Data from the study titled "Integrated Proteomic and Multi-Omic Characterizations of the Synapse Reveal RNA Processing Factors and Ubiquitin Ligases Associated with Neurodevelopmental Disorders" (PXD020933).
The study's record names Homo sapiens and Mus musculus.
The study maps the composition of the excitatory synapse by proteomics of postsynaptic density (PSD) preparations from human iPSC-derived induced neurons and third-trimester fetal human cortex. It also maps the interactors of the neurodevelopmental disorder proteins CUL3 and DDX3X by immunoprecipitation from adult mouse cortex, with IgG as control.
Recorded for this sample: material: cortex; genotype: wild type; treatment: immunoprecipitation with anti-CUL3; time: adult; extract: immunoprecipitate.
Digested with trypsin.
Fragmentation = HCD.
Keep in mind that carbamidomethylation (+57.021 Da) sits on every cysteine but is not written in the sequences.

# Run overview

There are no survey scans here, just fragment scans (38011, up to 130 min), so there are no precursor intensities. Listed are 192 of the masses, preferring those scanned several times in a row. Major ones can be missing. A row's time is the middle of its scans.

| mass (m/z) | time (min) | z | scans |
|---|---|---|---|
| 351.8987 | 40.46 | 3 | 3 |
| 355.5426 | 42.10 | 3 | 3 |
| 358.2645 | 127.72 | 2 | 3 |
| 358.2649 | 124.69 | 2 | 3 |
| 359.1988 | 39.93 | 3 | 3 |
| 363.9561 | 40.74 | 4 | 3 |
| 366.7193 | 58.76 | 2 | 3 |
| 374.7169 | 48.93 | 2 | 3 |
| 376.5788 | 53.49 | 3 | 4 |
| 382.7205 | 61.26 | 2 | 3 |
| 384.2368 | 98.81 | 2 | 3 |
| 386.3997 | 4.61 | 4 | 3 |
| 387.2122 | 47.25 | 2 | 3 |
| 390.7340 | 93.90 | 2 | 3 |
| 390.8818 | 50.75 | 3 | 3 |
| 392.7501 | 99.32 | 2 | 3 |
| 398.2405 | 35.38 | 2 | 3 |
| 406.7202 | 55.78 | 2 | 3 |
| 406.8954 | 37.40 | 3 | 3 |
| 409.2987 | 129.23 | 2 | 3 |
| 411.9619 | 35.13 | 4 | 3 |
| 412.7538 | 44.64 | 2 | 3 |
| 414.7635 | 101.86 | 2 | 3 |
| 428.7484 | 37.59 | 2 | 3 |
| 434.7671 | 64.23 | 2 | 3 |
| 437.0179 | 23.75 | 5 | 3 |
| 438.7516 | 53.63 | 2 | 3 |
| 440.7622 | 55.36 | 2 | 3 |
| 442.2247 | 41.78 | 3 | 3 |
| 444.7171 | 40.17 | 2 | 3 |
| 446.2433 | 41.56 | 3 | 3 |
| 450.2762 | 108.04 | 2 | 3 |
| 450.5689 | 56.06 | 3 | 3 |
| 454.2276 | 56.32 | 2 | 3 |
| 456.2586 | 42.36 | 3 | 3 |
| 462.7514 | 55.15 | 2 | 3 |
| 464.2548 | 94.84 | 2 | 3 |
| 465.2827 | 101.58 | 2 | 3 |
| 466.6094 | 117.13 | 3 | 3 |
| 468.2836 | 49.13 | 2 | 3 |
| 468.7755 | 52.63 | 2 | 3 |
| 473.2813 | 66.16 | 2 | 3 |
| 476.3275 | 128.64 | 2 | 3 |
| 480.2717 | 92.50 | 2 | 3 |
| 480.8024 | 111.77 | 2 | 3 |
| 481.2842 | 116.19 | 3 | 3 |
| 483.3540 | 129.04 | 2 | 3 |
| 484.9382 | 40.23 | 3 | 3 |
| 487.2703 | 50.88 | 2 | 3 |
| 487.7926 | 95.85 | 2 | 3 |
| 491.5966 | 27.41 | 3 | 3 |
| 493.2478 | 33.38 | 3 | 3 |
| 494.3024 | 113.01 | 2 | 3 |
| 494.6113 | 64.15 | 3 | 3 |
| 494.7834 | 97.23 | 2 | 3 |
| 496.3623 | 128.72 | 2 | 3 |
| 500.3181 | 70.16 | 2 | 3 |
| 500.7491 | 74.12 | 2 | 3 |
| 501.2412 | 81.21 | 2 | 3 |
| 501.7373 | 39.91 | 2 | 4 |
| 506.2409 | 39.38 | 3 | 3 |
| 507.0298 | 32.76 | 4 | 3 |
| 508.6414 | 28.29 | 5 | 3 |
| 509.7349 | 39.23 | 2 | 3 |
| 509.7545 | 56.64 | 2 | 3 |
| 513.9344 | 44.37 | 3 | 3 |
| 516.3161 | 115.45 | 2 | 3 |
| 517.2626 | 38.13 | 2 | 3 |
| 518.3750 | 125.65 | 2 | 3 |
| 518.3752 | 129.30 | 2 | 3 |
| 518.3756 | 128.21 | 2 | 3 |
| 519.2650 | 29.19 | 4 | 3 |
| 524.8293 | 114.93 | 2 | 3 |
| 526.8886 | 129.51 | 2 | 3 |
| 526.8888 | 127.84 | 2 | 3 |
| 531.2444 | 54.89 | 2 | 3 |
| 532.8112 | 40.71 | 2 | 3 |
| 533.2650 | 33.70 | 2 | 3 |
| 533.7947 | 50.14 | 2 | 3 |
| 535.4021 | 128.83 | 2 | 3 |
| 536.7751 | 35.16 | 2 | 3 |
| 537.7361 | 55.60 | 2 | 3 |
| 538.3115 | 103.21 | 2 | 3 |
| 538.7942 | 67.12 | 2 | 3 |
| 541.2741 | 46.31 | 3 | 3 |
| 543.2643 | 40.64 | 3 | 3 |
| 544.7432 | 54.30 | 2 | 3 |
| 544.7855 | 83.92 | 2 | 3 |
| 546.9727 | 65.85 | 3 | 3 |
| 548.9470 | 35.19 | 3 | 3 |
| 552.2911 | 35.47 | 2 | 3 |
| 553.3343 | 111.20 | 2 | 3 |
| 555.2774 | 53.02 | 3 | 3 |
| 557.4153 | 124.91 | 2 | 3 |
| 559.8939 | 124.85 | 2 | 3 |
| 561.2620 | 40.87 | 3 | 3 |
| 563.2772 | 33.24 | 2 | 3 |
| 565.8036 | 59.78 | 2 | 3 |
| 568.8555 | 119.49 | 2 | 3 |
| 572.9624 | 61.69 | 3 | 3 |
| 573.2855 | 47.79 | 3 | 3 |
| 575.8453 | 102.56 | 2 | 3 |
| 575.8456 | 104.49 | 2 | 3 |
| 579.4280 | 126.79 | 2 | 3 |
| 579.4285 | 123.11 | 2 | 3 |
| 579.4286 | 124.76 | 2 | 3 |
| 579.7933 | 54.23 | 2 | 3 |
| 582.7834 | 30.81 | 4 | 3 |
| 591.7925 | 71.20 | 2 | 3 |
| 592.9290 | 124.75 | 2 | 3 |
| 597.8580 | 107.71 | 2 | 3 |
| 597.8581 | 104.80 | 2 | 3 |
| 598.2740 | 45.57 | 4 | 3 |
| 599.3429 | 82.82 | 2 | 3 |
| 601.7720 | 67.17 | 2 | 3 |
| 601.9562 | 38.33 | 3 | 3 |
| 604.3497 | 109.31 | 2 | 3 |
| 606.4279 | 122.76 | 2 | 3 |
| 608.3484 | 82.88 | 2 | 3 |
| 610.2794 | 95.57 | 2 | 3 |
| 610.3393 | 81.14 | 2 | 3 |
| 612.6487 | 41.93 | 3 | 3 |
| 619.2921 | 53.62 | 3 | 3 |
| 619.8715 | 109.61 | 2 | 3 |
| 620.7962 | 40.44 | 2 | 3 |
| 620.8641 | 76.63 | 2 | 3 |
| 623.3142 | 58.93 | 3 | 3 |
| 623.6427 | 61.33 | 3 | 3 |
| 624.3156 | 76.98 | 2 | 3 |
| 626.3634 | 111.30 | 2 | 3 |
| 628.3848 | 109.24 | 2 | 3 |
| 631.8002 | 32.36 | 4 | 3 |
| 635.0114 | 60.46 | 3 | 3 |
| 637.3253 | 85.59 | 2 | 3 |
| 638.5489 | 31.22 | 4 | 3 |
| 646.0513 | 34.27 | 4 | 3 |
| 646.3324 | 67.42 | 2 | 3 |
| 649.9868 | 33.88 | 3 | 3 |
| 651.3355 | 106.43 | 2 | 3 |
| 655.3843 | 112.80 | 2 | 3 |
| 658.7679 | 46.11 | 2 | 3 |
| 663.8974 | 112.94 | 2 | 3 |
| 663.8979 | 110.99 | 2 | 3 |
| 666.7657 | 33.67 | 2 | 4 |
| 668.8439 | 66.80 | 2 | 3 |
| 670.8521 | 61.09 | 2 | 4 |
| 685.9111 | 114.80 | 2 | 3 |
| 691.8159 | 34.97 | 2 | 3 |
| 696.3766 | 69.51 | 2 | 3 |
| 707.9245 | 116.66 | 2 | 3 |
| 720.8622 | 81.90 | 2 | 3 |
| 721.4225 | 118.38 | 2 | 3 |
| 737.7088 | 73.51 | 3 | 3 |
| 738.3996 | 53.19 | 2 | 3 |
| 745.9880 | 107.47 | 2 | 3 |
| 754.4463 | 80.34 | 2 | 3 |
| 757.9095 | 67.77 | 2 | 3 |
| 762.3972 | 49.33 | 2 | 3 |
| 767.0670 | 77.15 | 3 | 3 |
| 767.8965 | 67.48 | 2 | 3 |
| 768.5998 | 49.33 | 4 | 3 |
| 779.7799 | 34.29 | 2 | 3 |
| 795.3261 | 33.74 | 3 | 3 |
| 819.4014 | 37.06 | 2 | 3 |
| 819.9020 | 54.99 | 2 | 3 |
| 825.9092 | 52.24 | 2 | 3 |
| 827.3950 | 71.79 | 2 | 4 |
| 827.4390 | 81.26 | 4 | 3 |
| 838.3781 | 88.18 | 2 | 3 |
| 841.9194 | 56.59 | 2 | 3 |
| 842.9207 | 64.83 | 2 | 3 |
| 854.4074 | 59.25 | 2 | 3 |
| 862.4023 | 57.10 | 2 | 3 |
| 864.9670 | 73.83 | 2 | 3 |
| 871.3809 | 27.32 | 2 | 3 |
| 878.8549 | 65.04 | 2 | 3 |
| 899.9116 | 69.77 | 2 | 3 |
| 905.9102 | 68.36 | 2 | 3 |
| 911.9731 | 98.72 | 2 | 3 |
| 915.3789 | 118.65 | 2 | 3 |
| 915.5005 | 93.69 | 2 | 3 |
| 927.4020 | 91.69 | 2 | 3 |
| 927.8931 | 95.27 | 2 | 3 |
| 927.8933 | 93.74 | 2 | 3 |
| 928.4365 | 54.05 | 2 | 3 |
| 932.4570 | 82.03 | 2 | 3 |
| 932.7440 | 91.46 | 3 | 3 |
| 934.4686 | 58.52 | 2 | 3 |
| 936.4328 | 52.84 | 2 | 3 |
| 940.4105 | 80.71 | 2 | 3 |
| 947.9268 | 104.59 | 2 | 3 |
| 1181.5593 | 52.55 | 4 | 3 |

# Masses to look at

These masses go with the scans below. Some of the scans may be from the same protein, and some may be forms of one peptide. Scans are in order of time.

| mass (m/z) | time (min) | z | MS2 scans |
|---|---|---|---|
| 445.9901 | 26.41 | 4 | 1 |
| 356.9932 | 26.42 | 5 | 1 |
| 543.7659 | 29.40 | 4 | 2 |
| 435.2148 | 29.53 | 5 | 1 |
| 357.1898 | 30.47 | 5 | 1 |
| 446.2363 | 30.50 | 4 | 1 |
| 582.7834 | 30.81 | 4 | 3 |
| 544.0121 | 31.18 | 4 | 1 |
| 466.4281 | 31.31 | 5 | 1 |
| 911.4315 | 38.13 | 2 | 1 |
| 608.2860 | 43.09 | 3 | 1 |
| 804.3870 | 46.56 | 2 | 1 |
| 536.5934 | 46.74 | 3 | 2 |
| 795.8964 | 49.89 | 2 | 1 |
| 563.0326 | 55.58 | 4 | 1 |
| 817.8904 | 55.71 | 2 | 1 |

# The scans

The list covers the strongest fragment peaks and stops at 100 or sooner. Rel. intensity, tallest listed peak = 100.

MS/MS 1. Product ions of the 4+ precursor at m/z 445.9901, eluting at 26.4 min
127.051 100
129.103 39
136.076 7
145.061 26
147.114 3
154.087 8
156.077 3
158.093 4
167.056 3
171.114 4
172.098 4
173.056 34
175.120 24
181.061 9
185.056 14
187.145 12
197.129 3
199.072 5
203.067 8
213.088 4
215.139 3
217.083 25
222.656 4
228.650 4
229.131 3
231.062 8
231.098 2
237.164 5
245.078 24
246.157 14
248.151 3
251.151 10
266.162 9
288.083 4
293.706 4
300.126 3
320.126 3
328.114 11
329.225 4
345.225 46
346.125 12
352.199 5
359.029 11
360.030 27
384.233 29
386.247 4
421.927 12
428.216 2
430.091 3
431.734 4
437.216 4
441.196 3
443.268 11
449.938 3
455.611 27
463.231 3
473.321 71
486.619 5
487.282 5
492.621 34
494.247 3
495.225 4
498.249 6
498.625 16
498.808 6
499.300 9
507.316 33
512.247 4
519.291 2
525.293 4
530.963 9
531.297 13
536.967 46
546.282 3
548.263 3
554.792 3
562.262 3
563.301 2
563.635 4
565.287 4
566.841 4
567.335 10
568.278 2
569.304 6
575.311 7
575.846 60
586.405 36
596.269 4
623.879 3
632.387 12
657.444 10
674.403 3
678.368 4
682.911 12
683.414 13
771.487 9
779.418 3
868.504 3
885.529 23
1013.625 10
Fragment annotation:
175.120 → y1
246.157 → y2
345.225 → y3
473.321 → y4
237.164 → y4++
586.405 → y5
293.706 → y5++
657.444 → y6
329.225 → y6++
771.487 → y7
386.247 → y7++
885.529 → y8
443.268 → y8++
1013.625 → y9
507.316 → y9++
575.846 → y10++
384.233 → y10+++
632.387 → y11++
421.927 → y11+++
682.911 → y12++
455.611 → y12+++
498.625 → y13+++
536.967 → y14+++
575.311 → y15+++
431.734 → y15++++
173.056 → b2
288.083 → b3
158.093 → y1-NH3
229.131 → y2-NH3
228.650 → y4-NH3++
868.504 → y8-NH3
567.335 → y10-NH3++
623.879 → y11-NH3++
674.403 → y12-NH3++
145.061 → a2
171.114 → internal VA
187.145 → internal TL-CO
197.129 → internal TL-H2O
203.067 → internal DD-CO
213.088 → internal ET-H2O
215.139 → internal TL
217.083 → internal DE-CO
231.062 → internal DD
231.098 → internal ET
245.078 → internal DE
251.151 → internal LH
266.162 → internal HK
328.114 → internal DET-H2O
346.125 → internal DET
352.199 → internal TLH
494.247 → internal HKNN
683.414 → y12++ isotope
Best hit: GDDETLHKNNALKVAR [0.99]

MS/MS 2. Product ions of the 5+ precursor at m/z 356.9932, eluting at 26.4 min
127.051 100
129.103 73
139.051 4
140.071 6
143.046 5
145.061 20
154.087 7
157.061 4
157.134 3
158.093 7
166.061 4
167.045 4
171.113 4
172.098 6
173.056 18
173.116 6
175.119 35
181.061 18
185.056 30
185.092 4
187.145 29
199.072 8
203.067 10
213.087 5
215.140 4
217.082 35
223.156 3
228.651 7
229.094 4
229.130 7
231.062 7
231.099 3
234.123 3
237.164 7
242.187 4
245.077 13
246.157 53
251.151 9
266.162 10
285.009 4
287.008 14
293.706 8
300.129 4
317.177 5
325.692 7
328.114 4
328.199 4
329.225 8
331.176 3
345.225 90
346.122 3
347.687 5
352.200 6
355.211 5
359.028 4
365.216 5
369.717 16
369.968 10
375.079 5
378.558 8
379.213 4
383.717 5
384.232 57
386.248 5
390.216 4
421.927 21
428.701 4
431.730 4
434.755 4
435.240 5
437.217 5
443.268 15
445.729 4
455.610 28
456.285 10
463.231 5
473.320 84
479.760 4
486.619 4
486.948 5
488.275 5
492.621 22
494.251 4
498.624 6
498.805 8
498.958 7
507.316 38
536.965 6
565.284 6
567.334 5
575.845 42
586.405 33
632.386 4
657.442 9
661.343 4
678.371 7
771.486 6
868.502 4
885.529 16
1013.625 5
Same neutral mass as scan 1, at another charge and at about the same time. Recurring here: that scan's y9++, y10++, y10+++, y11++, y11+++, y12+++, y13+++ and y14+++.
Fragment annotation:
175.119 → y1
246.157 → y2
345.225 → y3
173.116 → y3++
473.320 → y4
237.164 → y4++
586.405 → y5
293.706 → y5++
657.442 → y6
329.225 → y6++
771.486 → y7
386.248 → y7++
885.529 → y8
443.268 → y8++
1013.625 → y9
507.316 → y9++
575.845 → y10++
384.232 → y10+++
632.386 → y11++
421.927 → y11+++
455.610 → y12+++
498.624 → y13+++
536.965 → y14+++
173.056 → b2
158.093 → y1-NH3
229.130 → y2-NH3
328.199 → y3-NH3
228.651 → y4-NH3++
868.502 → y8-NH3
434.755 → y8-NH3++
498.805 → y9-NH3++
567.334 → y10-NH3++
145.061 → a2
171.113 → internal VA
187.145 → internal TL-CO
203.067 → internal DD-CO
213.087 → internal ET-H2O
215.140 → internal TL
217.082 → internal DE-CO
223.156 → internal LH-CO
229.094 → internal NN
231.062 → internal DD
231.099 → internal ET
242.187 → internal LK
245.077 → internal DE
251.151 → internal LH
266.162 → internal HK
300.129 → internal NNA
352.200 → internal TLH
494.251 → internal HKNN
498.958 → y13+++ isotope
Best hit: GDDETLHKNNALKVAR [0.99]

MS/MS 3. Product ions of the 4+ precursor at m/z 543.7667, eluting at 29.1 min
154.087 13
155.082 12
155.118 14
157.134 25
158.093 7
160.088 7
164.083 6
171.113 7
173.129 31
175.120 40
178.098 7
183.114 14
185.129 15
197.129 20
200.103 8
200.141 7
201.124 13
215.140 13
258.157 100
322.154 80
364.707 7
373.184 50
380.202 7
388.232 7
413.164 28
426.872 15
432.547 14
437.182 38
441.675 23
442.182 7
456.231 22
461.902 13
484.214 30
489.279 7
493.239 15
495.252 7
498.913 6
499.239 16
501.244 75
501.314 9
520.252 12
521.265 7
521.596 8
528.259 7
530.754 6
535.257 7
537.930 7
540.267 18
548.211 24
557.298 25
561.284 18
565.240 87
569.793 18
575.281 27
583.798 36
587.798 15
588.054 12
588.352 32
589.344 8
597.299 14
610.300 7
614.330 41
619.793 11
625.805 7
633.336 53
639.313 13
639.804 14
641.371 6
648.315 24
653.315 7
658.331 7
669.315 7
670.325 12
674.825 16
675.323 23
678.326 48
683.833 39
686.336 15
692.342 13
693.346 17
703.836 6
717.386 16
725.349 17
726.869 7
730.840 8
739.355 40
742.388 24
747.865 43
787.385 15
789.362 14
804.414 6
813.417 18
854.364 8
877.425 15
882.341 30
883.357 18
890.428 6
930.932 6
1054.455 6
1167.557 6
Fragment annotation:
175.120 → y1
322.154 → y2
437.182 → y3
565.240 → y4
678.326 → y5
877.425 → y7
693.346 → y11++
200.141 → b2
557.298 → b5
686.336 → b6
787.385 → b7
583.798 → b10++
648.315 → b11++
432.547 → b11+++
683.833 → b12++
456.231 → b12+++
747.865 → b13++
498.913 → b13+++
804.414 → b14++
158.093 → y1-NH3
258.157 → y2-CH4SO
373.184 → y3-CH4SO
501.244 → y4-CH4SO
548.211 → y4-NH3
614.330 → y5-CH4SO
742.388 → y6-CH4SO
789.362 → y6-NH3
183.114 → b2-NH3
540.267 → b5-NH3
669.315 → b6-NH3
575.281 → b10-NH3++
639.313 → b11-H2O++
639.804 → b11-NH3++
674.825 → b12-H2O++
675.323 → b12-NH3++
739.355 → b13-NH3++
157.134 → internal AL-CO
185.129 → internal AL
200.103 → internal AQ
380.202 → internal KNH
Best hit: KALEDETKNHEAQIQDM(+15.99)R [0.99]

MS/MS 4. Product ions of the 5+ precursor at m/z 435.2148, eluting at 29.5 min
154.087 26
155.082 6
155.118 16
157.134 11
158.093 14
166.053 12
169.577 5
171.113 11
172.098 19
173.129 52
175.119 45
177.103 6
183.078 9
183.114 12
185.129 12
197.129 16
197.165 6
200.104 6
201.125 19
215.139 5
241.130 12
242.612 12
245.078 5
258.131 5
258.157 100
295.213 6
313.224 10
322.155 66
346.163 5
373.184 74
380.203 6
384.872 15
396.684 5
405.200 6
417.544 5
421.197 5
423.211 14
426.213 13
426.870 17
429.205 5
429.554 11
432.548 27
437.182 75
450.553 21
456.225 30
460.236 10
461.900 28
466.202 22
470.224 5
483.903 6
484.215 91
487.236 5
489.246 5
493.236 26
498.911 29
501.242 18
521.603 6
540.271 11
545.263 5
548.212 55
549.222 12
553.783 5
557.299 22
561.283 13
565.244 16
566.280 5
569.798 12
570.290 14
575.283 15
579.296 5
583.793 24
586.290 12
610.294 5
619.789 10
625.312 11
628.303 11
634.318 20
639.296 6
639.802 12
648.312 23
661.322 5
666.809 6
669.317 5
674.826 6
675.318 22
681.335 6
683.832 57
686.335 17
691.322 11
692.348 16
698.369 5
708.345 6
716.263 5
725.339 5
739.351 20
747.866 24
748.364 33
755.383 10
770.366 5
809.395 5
Same neutral mass as scan 3, in a different charge state and at about the same time. Shared peaks include that scan's b12++, b12+++, b13++, b13+++, y1, y2, y3 and y4.
Fragment annotation:
175.119 → y1
322.155 → y2
437.182 → y3
565.244 → y4
313.224 → b3
557.299 → b5
686.335 → b6
583.793 → b10++
648.312 → b11++
432.548 → b11+++
683.832 → b12++
456.225 → b12+++
747.866 → b13++
498.911 → b13+++
579.296 → b15+++
158.093 → y1-NH3
258.157 → y2-CH4SO
373.184 → y3-CH4SO
501.242 → y4-CH4SO
548.212 → y4-NH3
183.114 → b2-NH3
295.213 → b3-H2O
540.271 → b5-NH3
669.317 → b6-NH3
770.366 → b7-NH3
575.283 → b10-NH3++
639.802 → b11-NH3++
674.826 → b12-H2O++
675.318 → b12-NH3++
739.351 → b13-NH3++
380.203 → internal KNH
466.202 → internal HEAQ
748.364 → b13++ isotope
Best hit: KALEDETKNHEAQIQDM(+15.99)R [0.99]

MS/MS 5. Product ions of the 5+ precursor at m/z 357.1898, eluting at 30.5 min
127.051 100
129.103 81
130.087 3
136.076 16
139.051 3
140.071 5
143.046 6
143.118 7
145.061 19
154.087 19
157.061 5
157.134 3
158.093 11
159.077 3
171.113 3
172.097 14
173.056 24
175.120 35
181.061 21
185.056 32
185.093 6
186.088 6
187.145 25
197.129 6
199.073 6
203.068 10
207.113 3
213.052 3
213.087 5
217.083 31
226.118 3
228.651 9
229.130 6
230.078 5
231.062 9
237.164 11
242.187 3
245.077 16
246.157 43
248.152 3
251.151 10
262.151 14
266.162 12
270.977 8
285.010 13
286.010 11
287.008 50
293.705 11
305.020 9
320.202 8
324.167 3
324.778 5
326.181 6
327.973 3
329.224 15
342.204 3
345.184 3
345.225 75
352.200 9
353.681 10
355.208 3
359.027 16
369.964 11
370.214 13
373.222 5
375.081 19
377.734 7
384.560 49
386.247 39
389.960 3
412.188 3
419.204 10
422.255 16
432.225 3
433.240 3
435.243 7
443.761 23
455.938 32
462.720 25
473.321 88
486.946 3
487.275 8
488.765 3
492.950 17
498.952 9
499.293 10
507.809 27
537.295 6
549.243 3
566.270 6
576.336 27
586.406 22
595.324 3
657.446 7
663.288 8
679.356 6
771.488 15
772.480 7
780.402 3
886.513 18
Against scan 1, this peptide measures about 0.98 Da heavier. The peaks in common include that scan's y4, y4++, y5, y5++, y6, y6++, y7 and y7++. Shifted by that mass, divided by the ion's charge: scan 1's y8 to 886.513, y8++ to 443.761, y9++ to 507.809, y10++ to 576.336, y10+++ to 384.560.
Fragment annotation:
175.120 → y1
246.157 → y2
345.225 → y3
473.321 → y4
237.164 → y4++
586.406 → y5
293.705 → y5++
657.446 → y6
329.224 → y6++
771.488 → y7
386.247 → y7++
886.513 → y8
443.761 → y8++
507.809 → y9++
576.336 → y10++
384.560 → y10+++
422.255 → y11+++
455.938 → y12+++
498.952 → y13+++
537.295 → y14+++
173.056 → b2
158.093 → y1-NH3
229.130 → y2-NH3
228.651 → y4-NH3++
377.734 → y7-NH3++
435.243 → y8-NH3++
499.293 → y9-NH3++
145.061 → a2
143.118 → internal VA-CO
171.113 → internal VA
186.088 → internal NA
203.068 → internal DD-CO
217.083 → internal DE-CO
230.078 → internal N(+0.98)N
231.062 → internal DD
242.187 → internal LK
245.077 → internal DE
251.151 → internal LH
266.162 → internal HK
352.200 → internal TLH
Best hit: GDDETLHKN(+0.98)NALKVAR [0.95]

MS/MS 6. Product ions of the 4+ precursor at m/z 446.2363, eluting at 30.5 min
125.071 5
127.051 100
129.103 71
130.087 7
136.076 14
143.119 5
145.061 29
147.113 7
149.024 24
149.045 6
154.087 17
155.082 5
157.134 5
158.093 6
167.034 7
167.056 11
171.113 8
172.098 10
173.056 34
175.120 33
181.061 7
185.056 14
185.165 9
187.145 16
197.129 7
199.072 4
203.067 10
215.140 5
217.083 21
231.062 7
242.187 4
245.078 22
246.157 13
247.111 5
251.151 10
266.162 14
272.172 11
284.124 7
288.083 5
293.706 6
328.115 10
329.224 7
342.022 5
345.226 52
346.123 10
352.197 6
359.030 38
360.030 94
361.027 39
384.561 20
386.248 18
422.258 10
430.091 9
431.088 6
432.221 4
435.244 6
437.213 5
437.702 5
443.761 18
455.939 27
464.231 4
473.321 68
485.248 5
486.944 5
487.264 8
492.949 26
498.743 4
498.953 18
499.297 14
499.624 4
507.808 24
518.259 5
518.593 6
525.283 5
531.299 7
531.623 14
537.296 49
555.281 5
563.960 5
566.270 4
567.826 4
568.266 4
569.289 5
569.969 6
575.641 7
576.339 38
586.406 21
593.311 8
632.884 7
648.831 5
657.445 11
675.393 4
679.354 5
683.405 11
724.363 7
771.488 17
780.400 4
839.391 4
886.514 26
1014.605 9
The same neutral mass as scan 5, at another charge and at about the same time. The peaks in common include that scan's y8++, y9++, y10++, y10+++, y11+++, y12+++, y13+++ and y14+++.
Fragment annotation:
175.120 → y1
246.157 → y2
345.226 → y3
473.321 → y4
586.406 → y5
293.706 → y5++
657.445 → y6
329.224 → y6++
771.488 → y7
386.248 → y7++
886.514 → y8
443.761 → y8++
1014.605 → y9
507.808 → y9++
576.339 → y10++
384.561 → y10+++
632.884 → y11++
422.258 → y11+++
683.405 → y12++
455.939 → y12+++
498.953 → y13+++
537.296 → y14+++
575.641 → y15+++
173.056 → b2
288.083 → b3
158.093 → y1-NH3
435.244 → y8-NH3++
499.297 → y9-NH3++
567.826 → y10-NH3++
145.061 → a2
143.119 → internal VA-CO
171.113 → internal VA
187.145 → internal TL-CO
197.129 → internal TL-H2O
203.067 → internal DD-CO
215.140 → internal TL
217.083 → internal DE-CO
231.062 → internal DD
242.187 → internal LK
245.078 → internal DE
251.151 → internal LH
266.162 → internal HK
328.115 → internal DET-H2O
346.123 → internal DET
352.197 → internal TLH
Best hit: GDDETLHKN(+0.98)NALKVAR [0.98]

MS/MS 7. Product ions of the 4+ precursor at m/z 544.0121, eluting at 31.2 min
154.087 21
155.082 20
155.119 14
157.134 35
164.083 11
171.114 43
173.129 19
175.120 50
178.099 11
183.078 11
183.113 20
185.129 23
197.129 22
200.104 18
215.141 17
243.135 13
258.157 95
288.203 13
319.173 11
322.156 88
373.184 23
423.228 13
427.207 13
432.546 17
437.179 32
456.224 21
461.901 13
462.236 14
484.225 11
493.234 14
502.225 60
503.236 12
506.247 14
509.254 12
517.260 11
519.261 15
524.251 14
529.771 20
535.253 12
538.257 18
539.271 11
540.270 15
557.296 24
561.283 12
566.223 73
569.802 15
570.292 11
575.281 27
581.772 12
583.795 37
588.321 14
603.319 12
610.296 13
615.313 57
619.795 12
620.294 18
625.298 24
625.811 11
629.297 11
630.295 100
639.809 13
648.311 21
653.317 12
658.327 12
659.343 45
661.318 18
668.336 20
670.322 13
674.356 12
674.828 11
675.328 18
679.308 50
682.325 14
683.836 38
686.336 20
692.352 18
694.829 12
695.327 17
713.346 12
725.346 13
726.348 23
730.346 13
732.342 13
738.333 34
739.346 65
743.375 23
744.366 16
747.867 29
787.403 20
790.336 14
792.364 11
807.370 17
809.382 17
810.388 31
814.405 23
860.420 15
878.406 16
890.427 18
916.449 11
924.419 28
Compared with scan 3, this peptide measures about 0.98 Da heavier. The peaks in common include that scan's b11++, b11+++, b12++, b12+++, b13++, y1, y2 and y3. Shifted by that mass: that scan's y4 to 566.223, y5 to 679.308, y7 to 878.406.
Fragment annotation:
175.120 → y1
322.156 → y2
437.179 → y3
566.223 → y4
679.308 → y5
807.370 → y6
878.406 → y7
682.325 → y17+++
557.296 → b5
686.336 → b6
583.795 → b10++
648.311 → b11++
432.546 → b11+++
683.836 → b12++
456.224 → b12+++
747.867 → b13++
258.157 → y2-CH4SO
373.184 → y3-CH4SO
502.225 → y4-CH4SO
615.313 → y5-CH4SO
743.375 → y6-CH4SO
790.336 → y6-NH3
814.405 → y7-CH4SO
183.113 → b2-NH3
540.270 → b5-NH3
668.336 → b6-H2O
575.281 → b10-NH3++
639.809 → b11-NH3++
674.828 → b12-H2O++
675.328 → b12-NH3++
739.346 → b13-NH3++
860.420 → b15-NH3++
Best hit: KALEDETKNHEAQIQ(+0.98)DM(+15.99)R [0.99]

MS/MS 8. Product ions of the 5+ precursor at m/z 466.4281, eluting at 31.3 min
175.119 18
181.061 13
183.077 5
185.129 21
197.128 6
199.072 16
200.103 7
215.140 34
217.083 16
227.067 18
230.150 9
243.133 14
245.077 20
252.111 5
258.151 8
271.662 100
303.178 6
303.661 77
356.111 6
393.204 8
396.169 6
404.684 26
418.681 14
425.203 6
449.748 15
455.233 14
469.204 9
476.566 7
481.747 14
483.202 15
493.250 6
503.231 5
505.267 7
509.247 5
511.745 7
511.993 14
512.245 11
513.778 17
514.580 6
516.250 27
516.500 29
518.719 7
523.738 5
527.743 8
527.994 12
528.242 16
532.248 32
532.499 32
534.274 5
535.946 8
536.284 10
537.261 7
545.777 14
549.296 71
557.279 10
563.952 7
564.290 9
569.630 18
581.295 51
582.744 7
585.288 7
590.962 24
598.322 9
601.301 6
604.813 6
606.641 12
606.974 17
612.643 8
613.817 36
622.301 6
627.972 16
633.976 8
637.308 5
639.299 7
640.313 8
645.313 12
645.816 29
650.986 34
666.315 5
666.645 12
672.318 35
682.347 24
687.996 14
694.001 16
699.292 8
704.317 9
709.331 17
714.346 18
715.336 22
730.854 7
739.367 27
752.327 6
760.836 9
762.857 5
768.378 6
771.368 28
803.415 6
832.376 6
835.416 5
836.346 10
Fragment annotation:
175.119 → y1
303.178 → y2
303.661 → y4++
425.203 → y6++
481.747 → y7++
545.777 → y8++
581.295 → y9++
645.816 → y10++
714.346 → y11++
476.566 → y11+++
771.368 → y12++
514.580 → y12+++
835.416 → y13++
557.279 → y13+++
590.962 → y14+++
633.976 → y15+++
672.318 → y16+++
715.336 → y17+++
185.129 → b2
271.662 → y4-CH4SO++
704.317 → y5-NH3
832.376 → y6-NH3
393.204 → y6-CH4SO++
449.748 → y7-CH4SO++
513.778 → y8-CH4SO++
537.261 → y8-NH3++
549.296 → y9-CH4SO++
613.817 → y10-CH4SO++
637.308 → y10-NH3++
682.347 → y11-CH4SO++
739.367 → y12-CH4SO++
762.857 → y12-NH3++
803.415 → y13-CH4SO++
509.247 → internal KNHE
Best hit: ALEDETKNHEAQIQDM(+15.99)RQR [0.99]

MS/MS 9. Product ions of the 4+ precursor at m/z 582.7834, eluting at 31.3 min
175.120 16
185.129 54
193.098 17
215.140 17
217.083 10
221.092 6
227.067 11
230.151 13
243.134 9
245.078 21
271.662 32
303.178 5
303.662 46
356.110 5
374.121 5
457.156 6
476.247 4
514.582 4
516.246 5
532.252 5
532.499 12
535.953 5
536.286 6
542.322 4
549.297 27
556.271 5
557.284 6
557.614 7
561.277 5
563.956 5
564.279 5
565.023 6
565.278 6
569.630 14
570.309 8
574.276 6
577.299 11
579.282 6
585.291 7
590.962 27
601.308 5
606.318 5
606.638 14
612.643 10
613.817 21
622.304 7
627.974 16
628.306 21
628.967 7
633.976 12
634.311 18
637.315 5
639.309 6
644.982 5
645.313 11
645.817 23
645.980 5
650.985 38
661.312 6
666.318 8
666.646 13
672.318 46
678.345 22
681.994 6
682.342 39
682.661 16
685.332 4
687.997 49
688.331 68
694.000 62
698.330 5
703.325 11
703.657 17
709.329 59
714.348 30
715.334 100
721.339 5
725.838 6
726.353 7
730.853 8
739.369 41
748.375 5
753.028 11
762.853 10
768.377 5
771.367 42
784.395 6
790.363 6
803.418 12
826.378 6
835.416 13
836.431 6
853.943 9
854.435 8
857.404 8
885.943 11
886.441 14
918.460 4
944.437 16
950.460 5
Same neutral mass as scan 8, in a different charge state and at about the same time. Recurring here: scan 8's y12++, y12+++, y13++, y13+++, y14+++, y15+++, y16+++ and y17+++.
Fragment annotation:
175.120 → y1
303.178 → y2
606.318 → y4
303.662 → y4++
721.339 → y5
645.817 → y10++
714.348 → y11++
771.367 → y12++
514.582 → y12+++
835.416 → y13++
557.284 → y13+++
885.943 → y14++
590.962 → y14+++
950.460 → y15++
633.976 → y15+++
672.318 → y16+++
715.334 → y17+++
753.028 → y18+++
565.023 → y18++++
185.129 → b2
271.662 → y4-CH4SO++
613.817 → y10-CH4SO++
682.342 → y11-CH4SO++
739.369 → y12-CH4SO++
762.853 → y12-NH3++
803.418 → y13-CH4SO++
853.943 → y14-CH4SO++
918.460 → y15-CH4SO++
356.110 → internal EDE-H2O
374.121 → internal EDE
557.614 → y13+++ isotope
565.278 → y18++++ isotope
634.311 → y15+++ isotope
886.441 → y14++ isotope
Best hit: ALEDETKNHEAQIQDM(+15.99)RQR [0.99]

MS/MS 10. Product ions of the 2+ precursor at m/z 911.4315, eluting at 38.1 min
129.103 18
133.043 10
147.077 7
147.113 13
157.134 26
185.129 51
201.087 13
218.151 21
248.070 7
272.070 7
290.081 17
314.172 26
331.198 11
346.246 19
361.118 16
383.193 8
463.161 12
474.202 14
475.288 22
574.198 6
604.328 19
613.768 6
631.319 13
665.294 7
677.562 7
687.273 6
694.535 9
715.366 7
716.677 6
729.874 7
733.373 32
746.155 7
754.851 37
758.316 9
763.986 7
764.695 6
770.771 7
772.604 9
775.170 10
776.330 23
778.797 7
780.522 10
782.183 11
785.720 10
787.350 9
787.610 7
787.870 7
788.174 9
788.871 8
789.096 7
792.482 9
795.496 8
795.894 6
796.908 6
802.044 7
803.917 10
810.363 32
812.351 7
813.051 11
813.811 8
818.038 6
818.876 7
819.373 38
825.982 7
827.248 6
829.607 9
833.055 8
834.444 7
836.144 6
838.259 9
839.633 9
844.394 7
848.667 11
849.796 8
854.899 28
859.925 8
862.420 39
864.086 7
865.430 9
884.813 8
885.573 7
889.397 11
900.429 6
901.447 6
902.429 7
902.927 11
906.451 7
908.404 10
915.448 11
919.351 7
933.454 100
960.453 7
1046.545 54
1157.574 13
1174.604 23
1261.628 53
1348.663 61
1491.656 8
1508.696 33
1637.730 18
Fragment annotation:
147.113 → y1
218.151 → y2
346.246 → y3
475.288 → y4
604.328 → y5
733.373 → y6
862.420 → y7
933.454 → y8
1046.545 → y9
1174.604 → y10
1261.628 → y11
631.319 → y11++
1348.663 → y12
1508.696 → y13
754.851 → y13++
1637.730 → y14
819.373 → y14++
854.899 → y15++
185.129 → b2
314.172 → b3
474.202 → b4
776.330 → b7
960.453 → b9
129.103 → y1-H2O
715.366 → y6-H2O
915.448 → y8-H2O
1157.574 → y10-NH3
1491.656 → y13-NH3
810.363 → y14-H2O++
758.316 → b7-H2O
157.134 → a2
902.429 → prec-H2O++
902.927 → prec-NH3++
201.087 → internal AE
248.070 → internal CS
272.070 → internal EC-H2O
290.081 → internal EC
361.118 → internal AEC
463.161 → internal CSSQ
133.043 → C(cam) immonium
Best hit: IAECSSQLAEEEEKAK [0.99]

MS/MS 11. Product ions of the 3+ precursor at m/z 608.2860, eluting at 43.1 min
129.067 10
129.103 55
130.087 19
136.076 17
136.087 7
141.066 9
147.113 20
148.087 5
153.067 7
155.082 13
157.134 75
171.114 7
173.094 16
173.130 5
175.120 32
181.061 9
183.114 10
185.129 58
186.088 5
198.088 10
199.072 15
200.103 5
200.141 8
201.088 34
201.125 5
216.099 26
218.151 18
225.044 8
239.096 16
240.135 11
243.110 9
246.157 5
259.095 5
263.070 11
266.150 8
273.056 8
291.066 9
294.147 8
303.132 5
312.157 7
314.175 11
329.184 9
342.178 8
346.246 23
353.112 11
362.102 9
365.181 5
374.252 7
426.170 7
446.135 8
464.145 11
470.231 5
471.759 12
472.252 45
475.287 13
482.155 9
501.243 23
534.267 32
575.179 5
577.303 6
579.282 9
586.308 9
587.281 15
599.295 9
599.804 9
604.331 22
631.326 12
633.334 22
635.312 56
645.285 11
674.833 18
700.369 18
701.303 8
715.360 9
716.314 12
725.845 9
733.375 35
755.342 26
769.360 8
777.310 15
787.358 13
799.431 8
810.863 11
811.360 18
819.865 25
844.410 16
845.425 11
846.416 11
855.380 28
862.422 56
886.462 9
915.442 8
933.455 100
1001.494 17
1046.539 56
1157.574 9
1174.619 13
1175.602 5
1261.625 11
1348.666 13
Fragment annotation:
147.113 → y1
218.151 → y2
346.246 → y3
475.287 → y4
604.331 → y5
733.375 → y6
862.422 → y7
933.455 → y8
1046.539 → y9
755.342 → y13++
819.865 → y14++
855.380 → y15++
185.129 → b2
314.175 → b3
777.310 → b7
129.103 → y1-H2O
130.087 → y1-NH3
200.141 → y2-H2O
201.125 → y2-NH3
715.360 → y6-H2O
844.410 → y7-H2O
915.442 → y8-H2O
1157.574 → y10-H2O
810.863 → y14-H2O++
157.134 → a2
173.094 → internal AE-CO
201.088 → internal AE
259.095 → internal EE
329.184 → internal EKA
464.145 → internal ECSS
811.360 → y14-H2O++ isotope
Best hit: IAECSSQ(+0.98)LAEEEEKAK [0.45]

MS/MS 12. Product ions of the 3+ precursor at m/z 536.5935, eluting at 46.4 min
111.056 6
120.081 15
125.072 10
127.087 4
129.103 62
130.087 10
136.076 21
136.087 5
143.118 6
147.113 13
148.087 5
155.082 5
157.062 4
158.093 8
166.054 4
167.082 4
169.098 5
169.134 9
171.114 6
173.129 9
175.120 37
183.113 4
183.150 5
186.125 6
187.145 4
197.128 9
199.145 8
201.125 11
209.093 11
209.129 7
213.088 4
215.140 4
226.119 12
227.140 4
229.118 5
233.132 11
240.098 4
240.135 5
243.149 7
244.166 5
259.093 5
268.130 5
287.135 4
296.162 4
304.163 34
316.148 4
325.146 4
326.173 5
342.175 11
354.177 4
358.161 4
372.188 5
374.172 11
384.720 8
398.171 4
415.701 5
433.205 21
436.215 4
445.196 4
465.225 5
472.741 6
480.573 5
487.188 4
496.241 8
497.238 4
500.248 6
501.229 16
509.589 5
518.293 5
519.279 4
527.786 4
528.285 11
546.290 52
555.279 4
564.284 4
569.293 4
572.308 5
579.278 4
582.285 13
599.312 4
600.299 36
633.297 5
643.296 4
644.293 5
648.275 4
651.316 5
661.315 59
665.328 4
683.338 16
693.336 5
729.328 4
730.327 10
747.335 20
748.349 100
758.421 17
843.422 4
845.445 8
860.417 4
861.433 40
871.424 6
Fragment annotation:
175.120 → y1
304.163 → y2
433.205 → y3
546.290 → y4
661.315 → y5
748.349 → y6
861.433 → y7
243.149 → b2
372.188 → b3
501.229 → b4
600.299 → b5
747.335 → b6
374.172 → b6++
860.417 → b7
158.093 → y1-NH3
287.135 → y2-NH3
644.293 → y5-NH3
843.422 → y7-H2O
226.119 → b2-NH3
354.177 → b3-H2O
582.285 → b5-H2O
683.338 → b6-CH4SO
729.328 → b6-H2O
465.225 → b8-H2O++
579.278 → b10-H2O++
572.308 → a5
173.129 → internal IS-CO
183.113 → internal IS-H2O
201.125 → internal IS
229.118 → internal EV
259.093 → internal Q(+0.98)E
358.161 → internal Q(+0.98)EV
445.196 → internal SDLE
Best hit: NKQ(+0.98)EVM(+15.99)ISDLEER [0.75]; else N(+0.98)KQEVM(+15.99)ISDLEER [0.20]

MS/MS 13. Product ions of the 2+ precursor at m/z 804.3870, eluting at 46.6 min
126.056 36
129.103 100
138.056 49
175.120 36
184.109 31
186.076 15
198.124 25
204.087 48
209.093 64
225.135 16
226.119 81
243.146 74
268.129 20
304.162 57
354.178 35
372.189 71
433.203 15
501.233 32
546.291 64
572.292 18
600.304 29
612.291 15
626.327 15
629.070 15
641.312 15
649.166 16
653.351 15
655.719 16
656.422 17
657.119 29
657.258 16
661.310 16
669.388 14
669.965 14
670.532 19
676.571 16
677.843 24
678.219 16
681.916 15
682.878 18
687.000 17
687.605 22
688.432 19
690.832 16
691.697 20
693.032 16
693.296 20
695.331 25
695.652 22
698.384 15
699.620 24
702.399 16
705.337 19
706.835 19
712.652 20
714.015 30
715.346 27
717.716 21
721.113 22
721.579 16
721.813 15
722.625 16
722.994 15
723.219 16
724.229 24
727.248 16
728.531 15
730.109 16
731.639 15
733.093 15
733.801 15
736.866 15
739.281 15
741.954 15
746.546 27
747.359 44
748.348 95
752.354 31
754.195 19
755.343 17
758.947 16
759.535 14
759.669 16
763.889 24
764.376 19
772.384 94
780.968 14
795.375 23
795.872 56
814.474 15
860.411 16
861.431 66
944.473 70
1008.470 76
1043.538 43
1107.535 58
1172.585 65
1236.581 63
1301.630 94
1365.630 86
Fragment annotation:
175.120 → y1
304.162 → y2
433.203 → y3
546.291 → y4
661.310 → y5
748.348 → y6
861.431 → y7
1008.470 → y8
1107.535 → y9
1236.581 → y10
1365.630 → y11
747.359 → y12++
243.146 → b2
372.189 → b3
501.233 → b4
600.304 → b5
860.411 → b7
944.473 → y8-CH4SO
1043.538 → y9-CH4SO
1172.585 → y10-CH4SO
1301.630 → y11-CH4SO
225.135 → b2-H2O
226.119 → b2-NH3
354.178 → b3-H2O
772.384 → prec-CH4SO++
795.375 → prec-H2O++
795.872 → prec-NH3++
Best hit: NKQ(+0.98)EVM(+15.99)ISDLEER [0.99]

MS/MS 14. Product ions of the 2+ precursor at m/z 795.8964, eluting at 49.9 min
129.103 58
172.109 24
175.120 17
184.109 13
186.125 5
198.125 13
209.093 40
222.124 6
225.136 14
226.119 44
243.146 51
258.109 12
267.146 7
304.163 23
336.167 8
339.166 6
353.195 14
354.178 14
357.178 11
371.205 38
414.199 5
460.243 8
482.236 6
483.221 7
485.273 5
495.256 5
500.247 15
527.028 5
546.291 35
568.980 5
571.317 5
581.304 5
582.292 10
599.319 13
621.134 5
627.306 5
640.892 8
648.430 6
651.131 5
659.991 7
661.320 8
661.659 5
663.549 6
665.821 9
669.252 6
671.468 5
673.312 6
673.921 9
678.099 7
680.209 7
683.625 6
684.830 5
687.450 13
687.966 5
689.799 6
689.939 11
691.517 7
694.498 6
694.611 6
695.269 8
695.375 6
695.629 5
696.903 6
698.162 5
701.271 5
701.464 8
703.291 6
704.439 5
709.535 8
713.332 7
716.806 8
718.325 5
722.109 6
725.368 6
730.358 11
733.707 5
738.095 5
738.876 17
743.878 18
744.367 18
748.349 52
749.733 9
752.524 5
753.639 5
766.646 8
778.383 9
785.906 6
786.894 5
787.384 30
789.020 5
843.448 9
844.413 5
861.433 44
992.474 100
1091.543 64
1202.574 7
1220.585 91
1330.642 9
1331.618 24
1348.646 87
Relative to scan 13, the neutral mass is about 16.98 Da lighter. Shared peaks include scan 13's b2, y1, y2, y4, y5, y6 and y7. Shifted by that mass, divided by the ion's charge: that scan's b7 to 843.448, y11 to 1348.646, y12++ to 738.876.
Fragment annotation:
175.120 → y1
304.163 → y2
546.291 → y4
661.320 → y5
748.349 → y6
861.433 → y7
992.474 → y8
1091.543 → y9
1220.585 → y10
1348.646 → y11
738.876 → y12++
243.146 → b2
371.205 → b3
500.247 → b4
599.319 → b5
730.358 → b6
843.448 → b7
844.413 → y7-NH3
1202.574 → y10-H2O
1330.642 → y11-H2O
1331.618 → y11-NH3
665.821 → y11-H2O++
225.136 → b2-H2O
226.119 → b2-NH3
353.195 → b3-H2O
354.178 → b3-NH3
482.236 → b4-H2O
483.221 → b4-NH3
581.304 → b5-H2O
582.292 → b5-NH3
713.332 → b6-NH3
786.894 → prec-H2O++
787.384 → prec-NH3++
258.109 → internal QE
339.166 → internal QEV-H2O
357.178 → internal QEV
485.273 → internal KQEV
Best hit: NKQEVMISDLEER [0.99]

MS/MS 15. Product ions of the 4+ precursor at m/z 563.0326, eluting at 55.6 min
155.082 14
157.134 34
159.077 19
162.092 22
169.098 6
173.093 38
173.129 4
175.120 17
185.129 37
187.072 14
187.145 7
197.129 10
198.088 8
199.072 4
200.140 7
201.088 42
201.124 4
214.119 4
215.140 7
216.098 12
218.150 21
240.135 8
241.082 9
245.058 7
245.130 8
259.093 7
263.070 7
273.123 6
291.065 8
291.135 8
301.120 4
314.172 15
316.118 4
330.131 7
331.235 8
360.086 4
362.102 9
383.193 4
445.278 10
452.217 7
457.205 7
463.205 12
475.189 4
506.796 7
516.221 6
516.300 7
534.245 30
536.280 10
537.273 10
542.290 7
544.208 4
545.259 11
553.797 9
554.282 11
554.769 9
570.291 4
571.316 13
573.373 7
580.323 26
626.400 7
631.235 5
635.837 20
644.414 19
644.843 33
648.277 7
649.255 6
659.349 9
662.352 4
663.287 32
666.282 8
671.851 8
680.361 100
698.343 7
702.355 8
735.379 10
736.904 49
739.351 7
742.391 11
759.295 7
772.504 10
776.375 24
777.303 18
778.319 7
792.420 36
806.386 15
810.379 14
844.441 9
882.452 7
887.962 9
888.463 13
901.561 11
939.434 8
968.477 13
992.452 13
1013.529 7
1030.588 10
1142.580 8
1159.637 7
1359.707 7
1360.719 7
Fragment annotation:
218.150 → y2
331.235 → y3
445.278 → y4
573.373 → y5
644.414 → y6
772.504 → y7
901.561 → y8
1030.588 → y9
1159.637 → y10
580.323 → y10++
644.843 → y11++
1359.707 → y12
680.361 → y12++
736.904 → y13++
888.463 → y16++
968.477 → y17++
185.129 → b2
314.172 → b3
648.277 → b6
777.303 → b7
200.140 → y2-H2O
201.124 → y2-NH3
506.796 → y9-H2O++
571.316 → y10-H2O++
635.837 → y11-H2O++
671.851 → y12-NH3++
792.420 → y14-H2O++
759.295 → b7-H2O
157.134 → a2
173.093 → internal AE-CO
201.088 → internal AE
241.082 → internal EE-H2O
259.093 → internal EE
330.131 → internal AEE
1360.719 → y12 isotope
Best hit: IAECSSQ(+0.98)LAEEEEKAKNLAK [0.35]

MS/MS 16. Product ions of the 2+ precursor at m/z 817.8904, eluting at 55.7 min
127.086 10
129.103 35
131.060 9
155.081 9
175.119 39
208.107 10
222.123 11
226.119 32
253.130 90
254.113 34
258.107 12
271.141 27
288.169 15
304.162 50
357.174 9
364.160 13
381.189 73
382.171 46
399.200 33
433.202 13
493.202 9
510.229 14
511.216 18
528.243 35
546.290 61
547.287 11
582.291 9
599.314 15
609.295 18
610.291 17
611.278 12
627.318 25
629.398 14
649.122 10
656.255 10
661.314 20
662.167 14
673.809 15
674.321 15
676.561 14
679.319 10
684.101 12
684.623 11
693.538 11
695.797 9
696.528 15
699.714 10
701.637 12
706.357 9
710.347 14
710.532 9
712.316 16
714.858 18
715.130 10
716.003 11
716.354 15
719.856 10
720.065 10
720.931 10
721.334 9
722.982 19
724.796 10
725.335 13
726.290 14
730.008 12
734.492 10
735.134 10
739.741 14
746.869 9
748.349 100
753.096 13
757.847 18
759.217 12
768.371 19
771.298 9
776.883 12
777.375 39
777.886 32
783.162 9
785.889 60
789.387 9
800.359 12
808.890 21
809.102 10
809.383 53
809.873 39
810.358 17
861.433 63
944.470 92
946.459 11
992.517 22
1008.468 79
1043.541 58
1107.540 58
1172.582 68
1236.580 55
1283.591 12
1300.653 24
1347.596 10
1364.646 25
Relative to scan 13, this peptide measures about 27.01 Da heavier. Shared peaks include scan 13's y3, y4, y5, y6, y7, y8, y9 and y10. Shifted by that mass: that scan's b3 to 399.200, b4 to 528.243, b5 to 627.318.
Fragment annotation:
175.119 → y1
304.162 → y2
433.202 → y3
546.290 → y4
661.314 → y5
748.349 → y6
861.433 → y7
1008.468 → y8
1107.540 → y9
1236.580 → y10
1364.646 → y11
746.869 → y12++
271.141 → b2
399.200 → b3
528.243 → b4
627.318 → b5
944.470 → y8-CH4SO
1043.541 → y9-CH4SO
1172.582 → y10-CH4SO
253.130 → b2-H2O
254.113 → b2-NH3
381.189 → b3-H2O
382.171 → b3-NH3
510.229 → b4-H2O
511.216 → b4-NH3
609.295 → b5-H2O
610.291 → b5-NH3
710.347 → b6-CH4SO
599.314 → a5
785.889 → prec-CH4SO++
808.890 → prec-H2O++
809.383 → prec-NH3++
258.107 → internal QE
Best hit: (+27.99)-NKQEVM(+15.99)ISDLEER [0.90]

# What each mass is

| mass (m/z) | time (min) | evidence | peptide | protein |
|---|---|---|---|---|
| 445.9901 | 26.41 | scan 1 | GDDETLHKNNALKVAR | Myh10 |
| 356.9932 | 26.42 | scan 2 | GDDETLHKNNALKVAR | Myh10 |
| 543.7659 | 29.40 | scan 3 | KALEDETKNHEAQIQDM(+15.99)R | Myh10 |
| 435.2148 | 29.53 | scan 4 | KALEDETKNHEAQIQDM(+15.99)R | Myh10 |
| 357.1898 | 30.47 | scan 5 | GDDETLHKN(+0.98)NALKVAR | Myh10 |
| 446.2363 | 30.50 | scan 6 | GDDETLHKN(+0.98)NALKVAR | Myh10 |
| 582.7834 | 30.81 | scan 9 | ALEDETKNHEAQIQDM(+15.99)RQR | Myh10 |
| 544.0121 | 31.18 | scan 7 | KALEDETKNHEAQIQ(+0.98)DM(+15.99)R | Myh10 |
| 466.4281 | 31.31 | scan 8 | ALEDETKNHEAQIQDM(+15.99)RQR | Myh10 |
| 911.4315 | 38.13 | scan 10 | IAECSSQLAEEEEKAK | Myh10 |
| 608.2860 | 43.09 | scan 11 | IAECSSQ(+0.98)LAEEEEKAK (only a guess) | Myh10, if the peptide is right |
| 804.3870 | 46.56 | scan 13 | NKQ(+0.98)EVM(+15.99)ISDLEER | Myh10 |
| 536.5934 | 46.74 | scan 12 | NKQ(+0.98)EVM(+15.99)ISDLEER (site uncertain) | Myh10 |
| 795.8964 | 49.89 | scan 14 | NKQEVMISDLEER | Myh10 |
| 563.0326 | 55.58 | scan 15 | IAECSSQ(+0.98)LAEEEEKAKNLAK (only a guess) | Myh10, if the peptide is right |
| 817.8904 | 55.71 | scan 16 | (+27.99)-NKQEVM(+15.99)ISDLEER | Myh10 |

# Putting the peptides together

- Scans 1, 2, 3, 4, 5, 6, 7, 8, 9, 10, 12, 13, 14 and 16: 5 peptides of Myosin-10 (Myh10, Q61879). These scans cover residues 1008-1023, 1030-1042, 1099-1114 and 1181-1200 of its 1976 residues. Scans 11 and 15 may belong here too.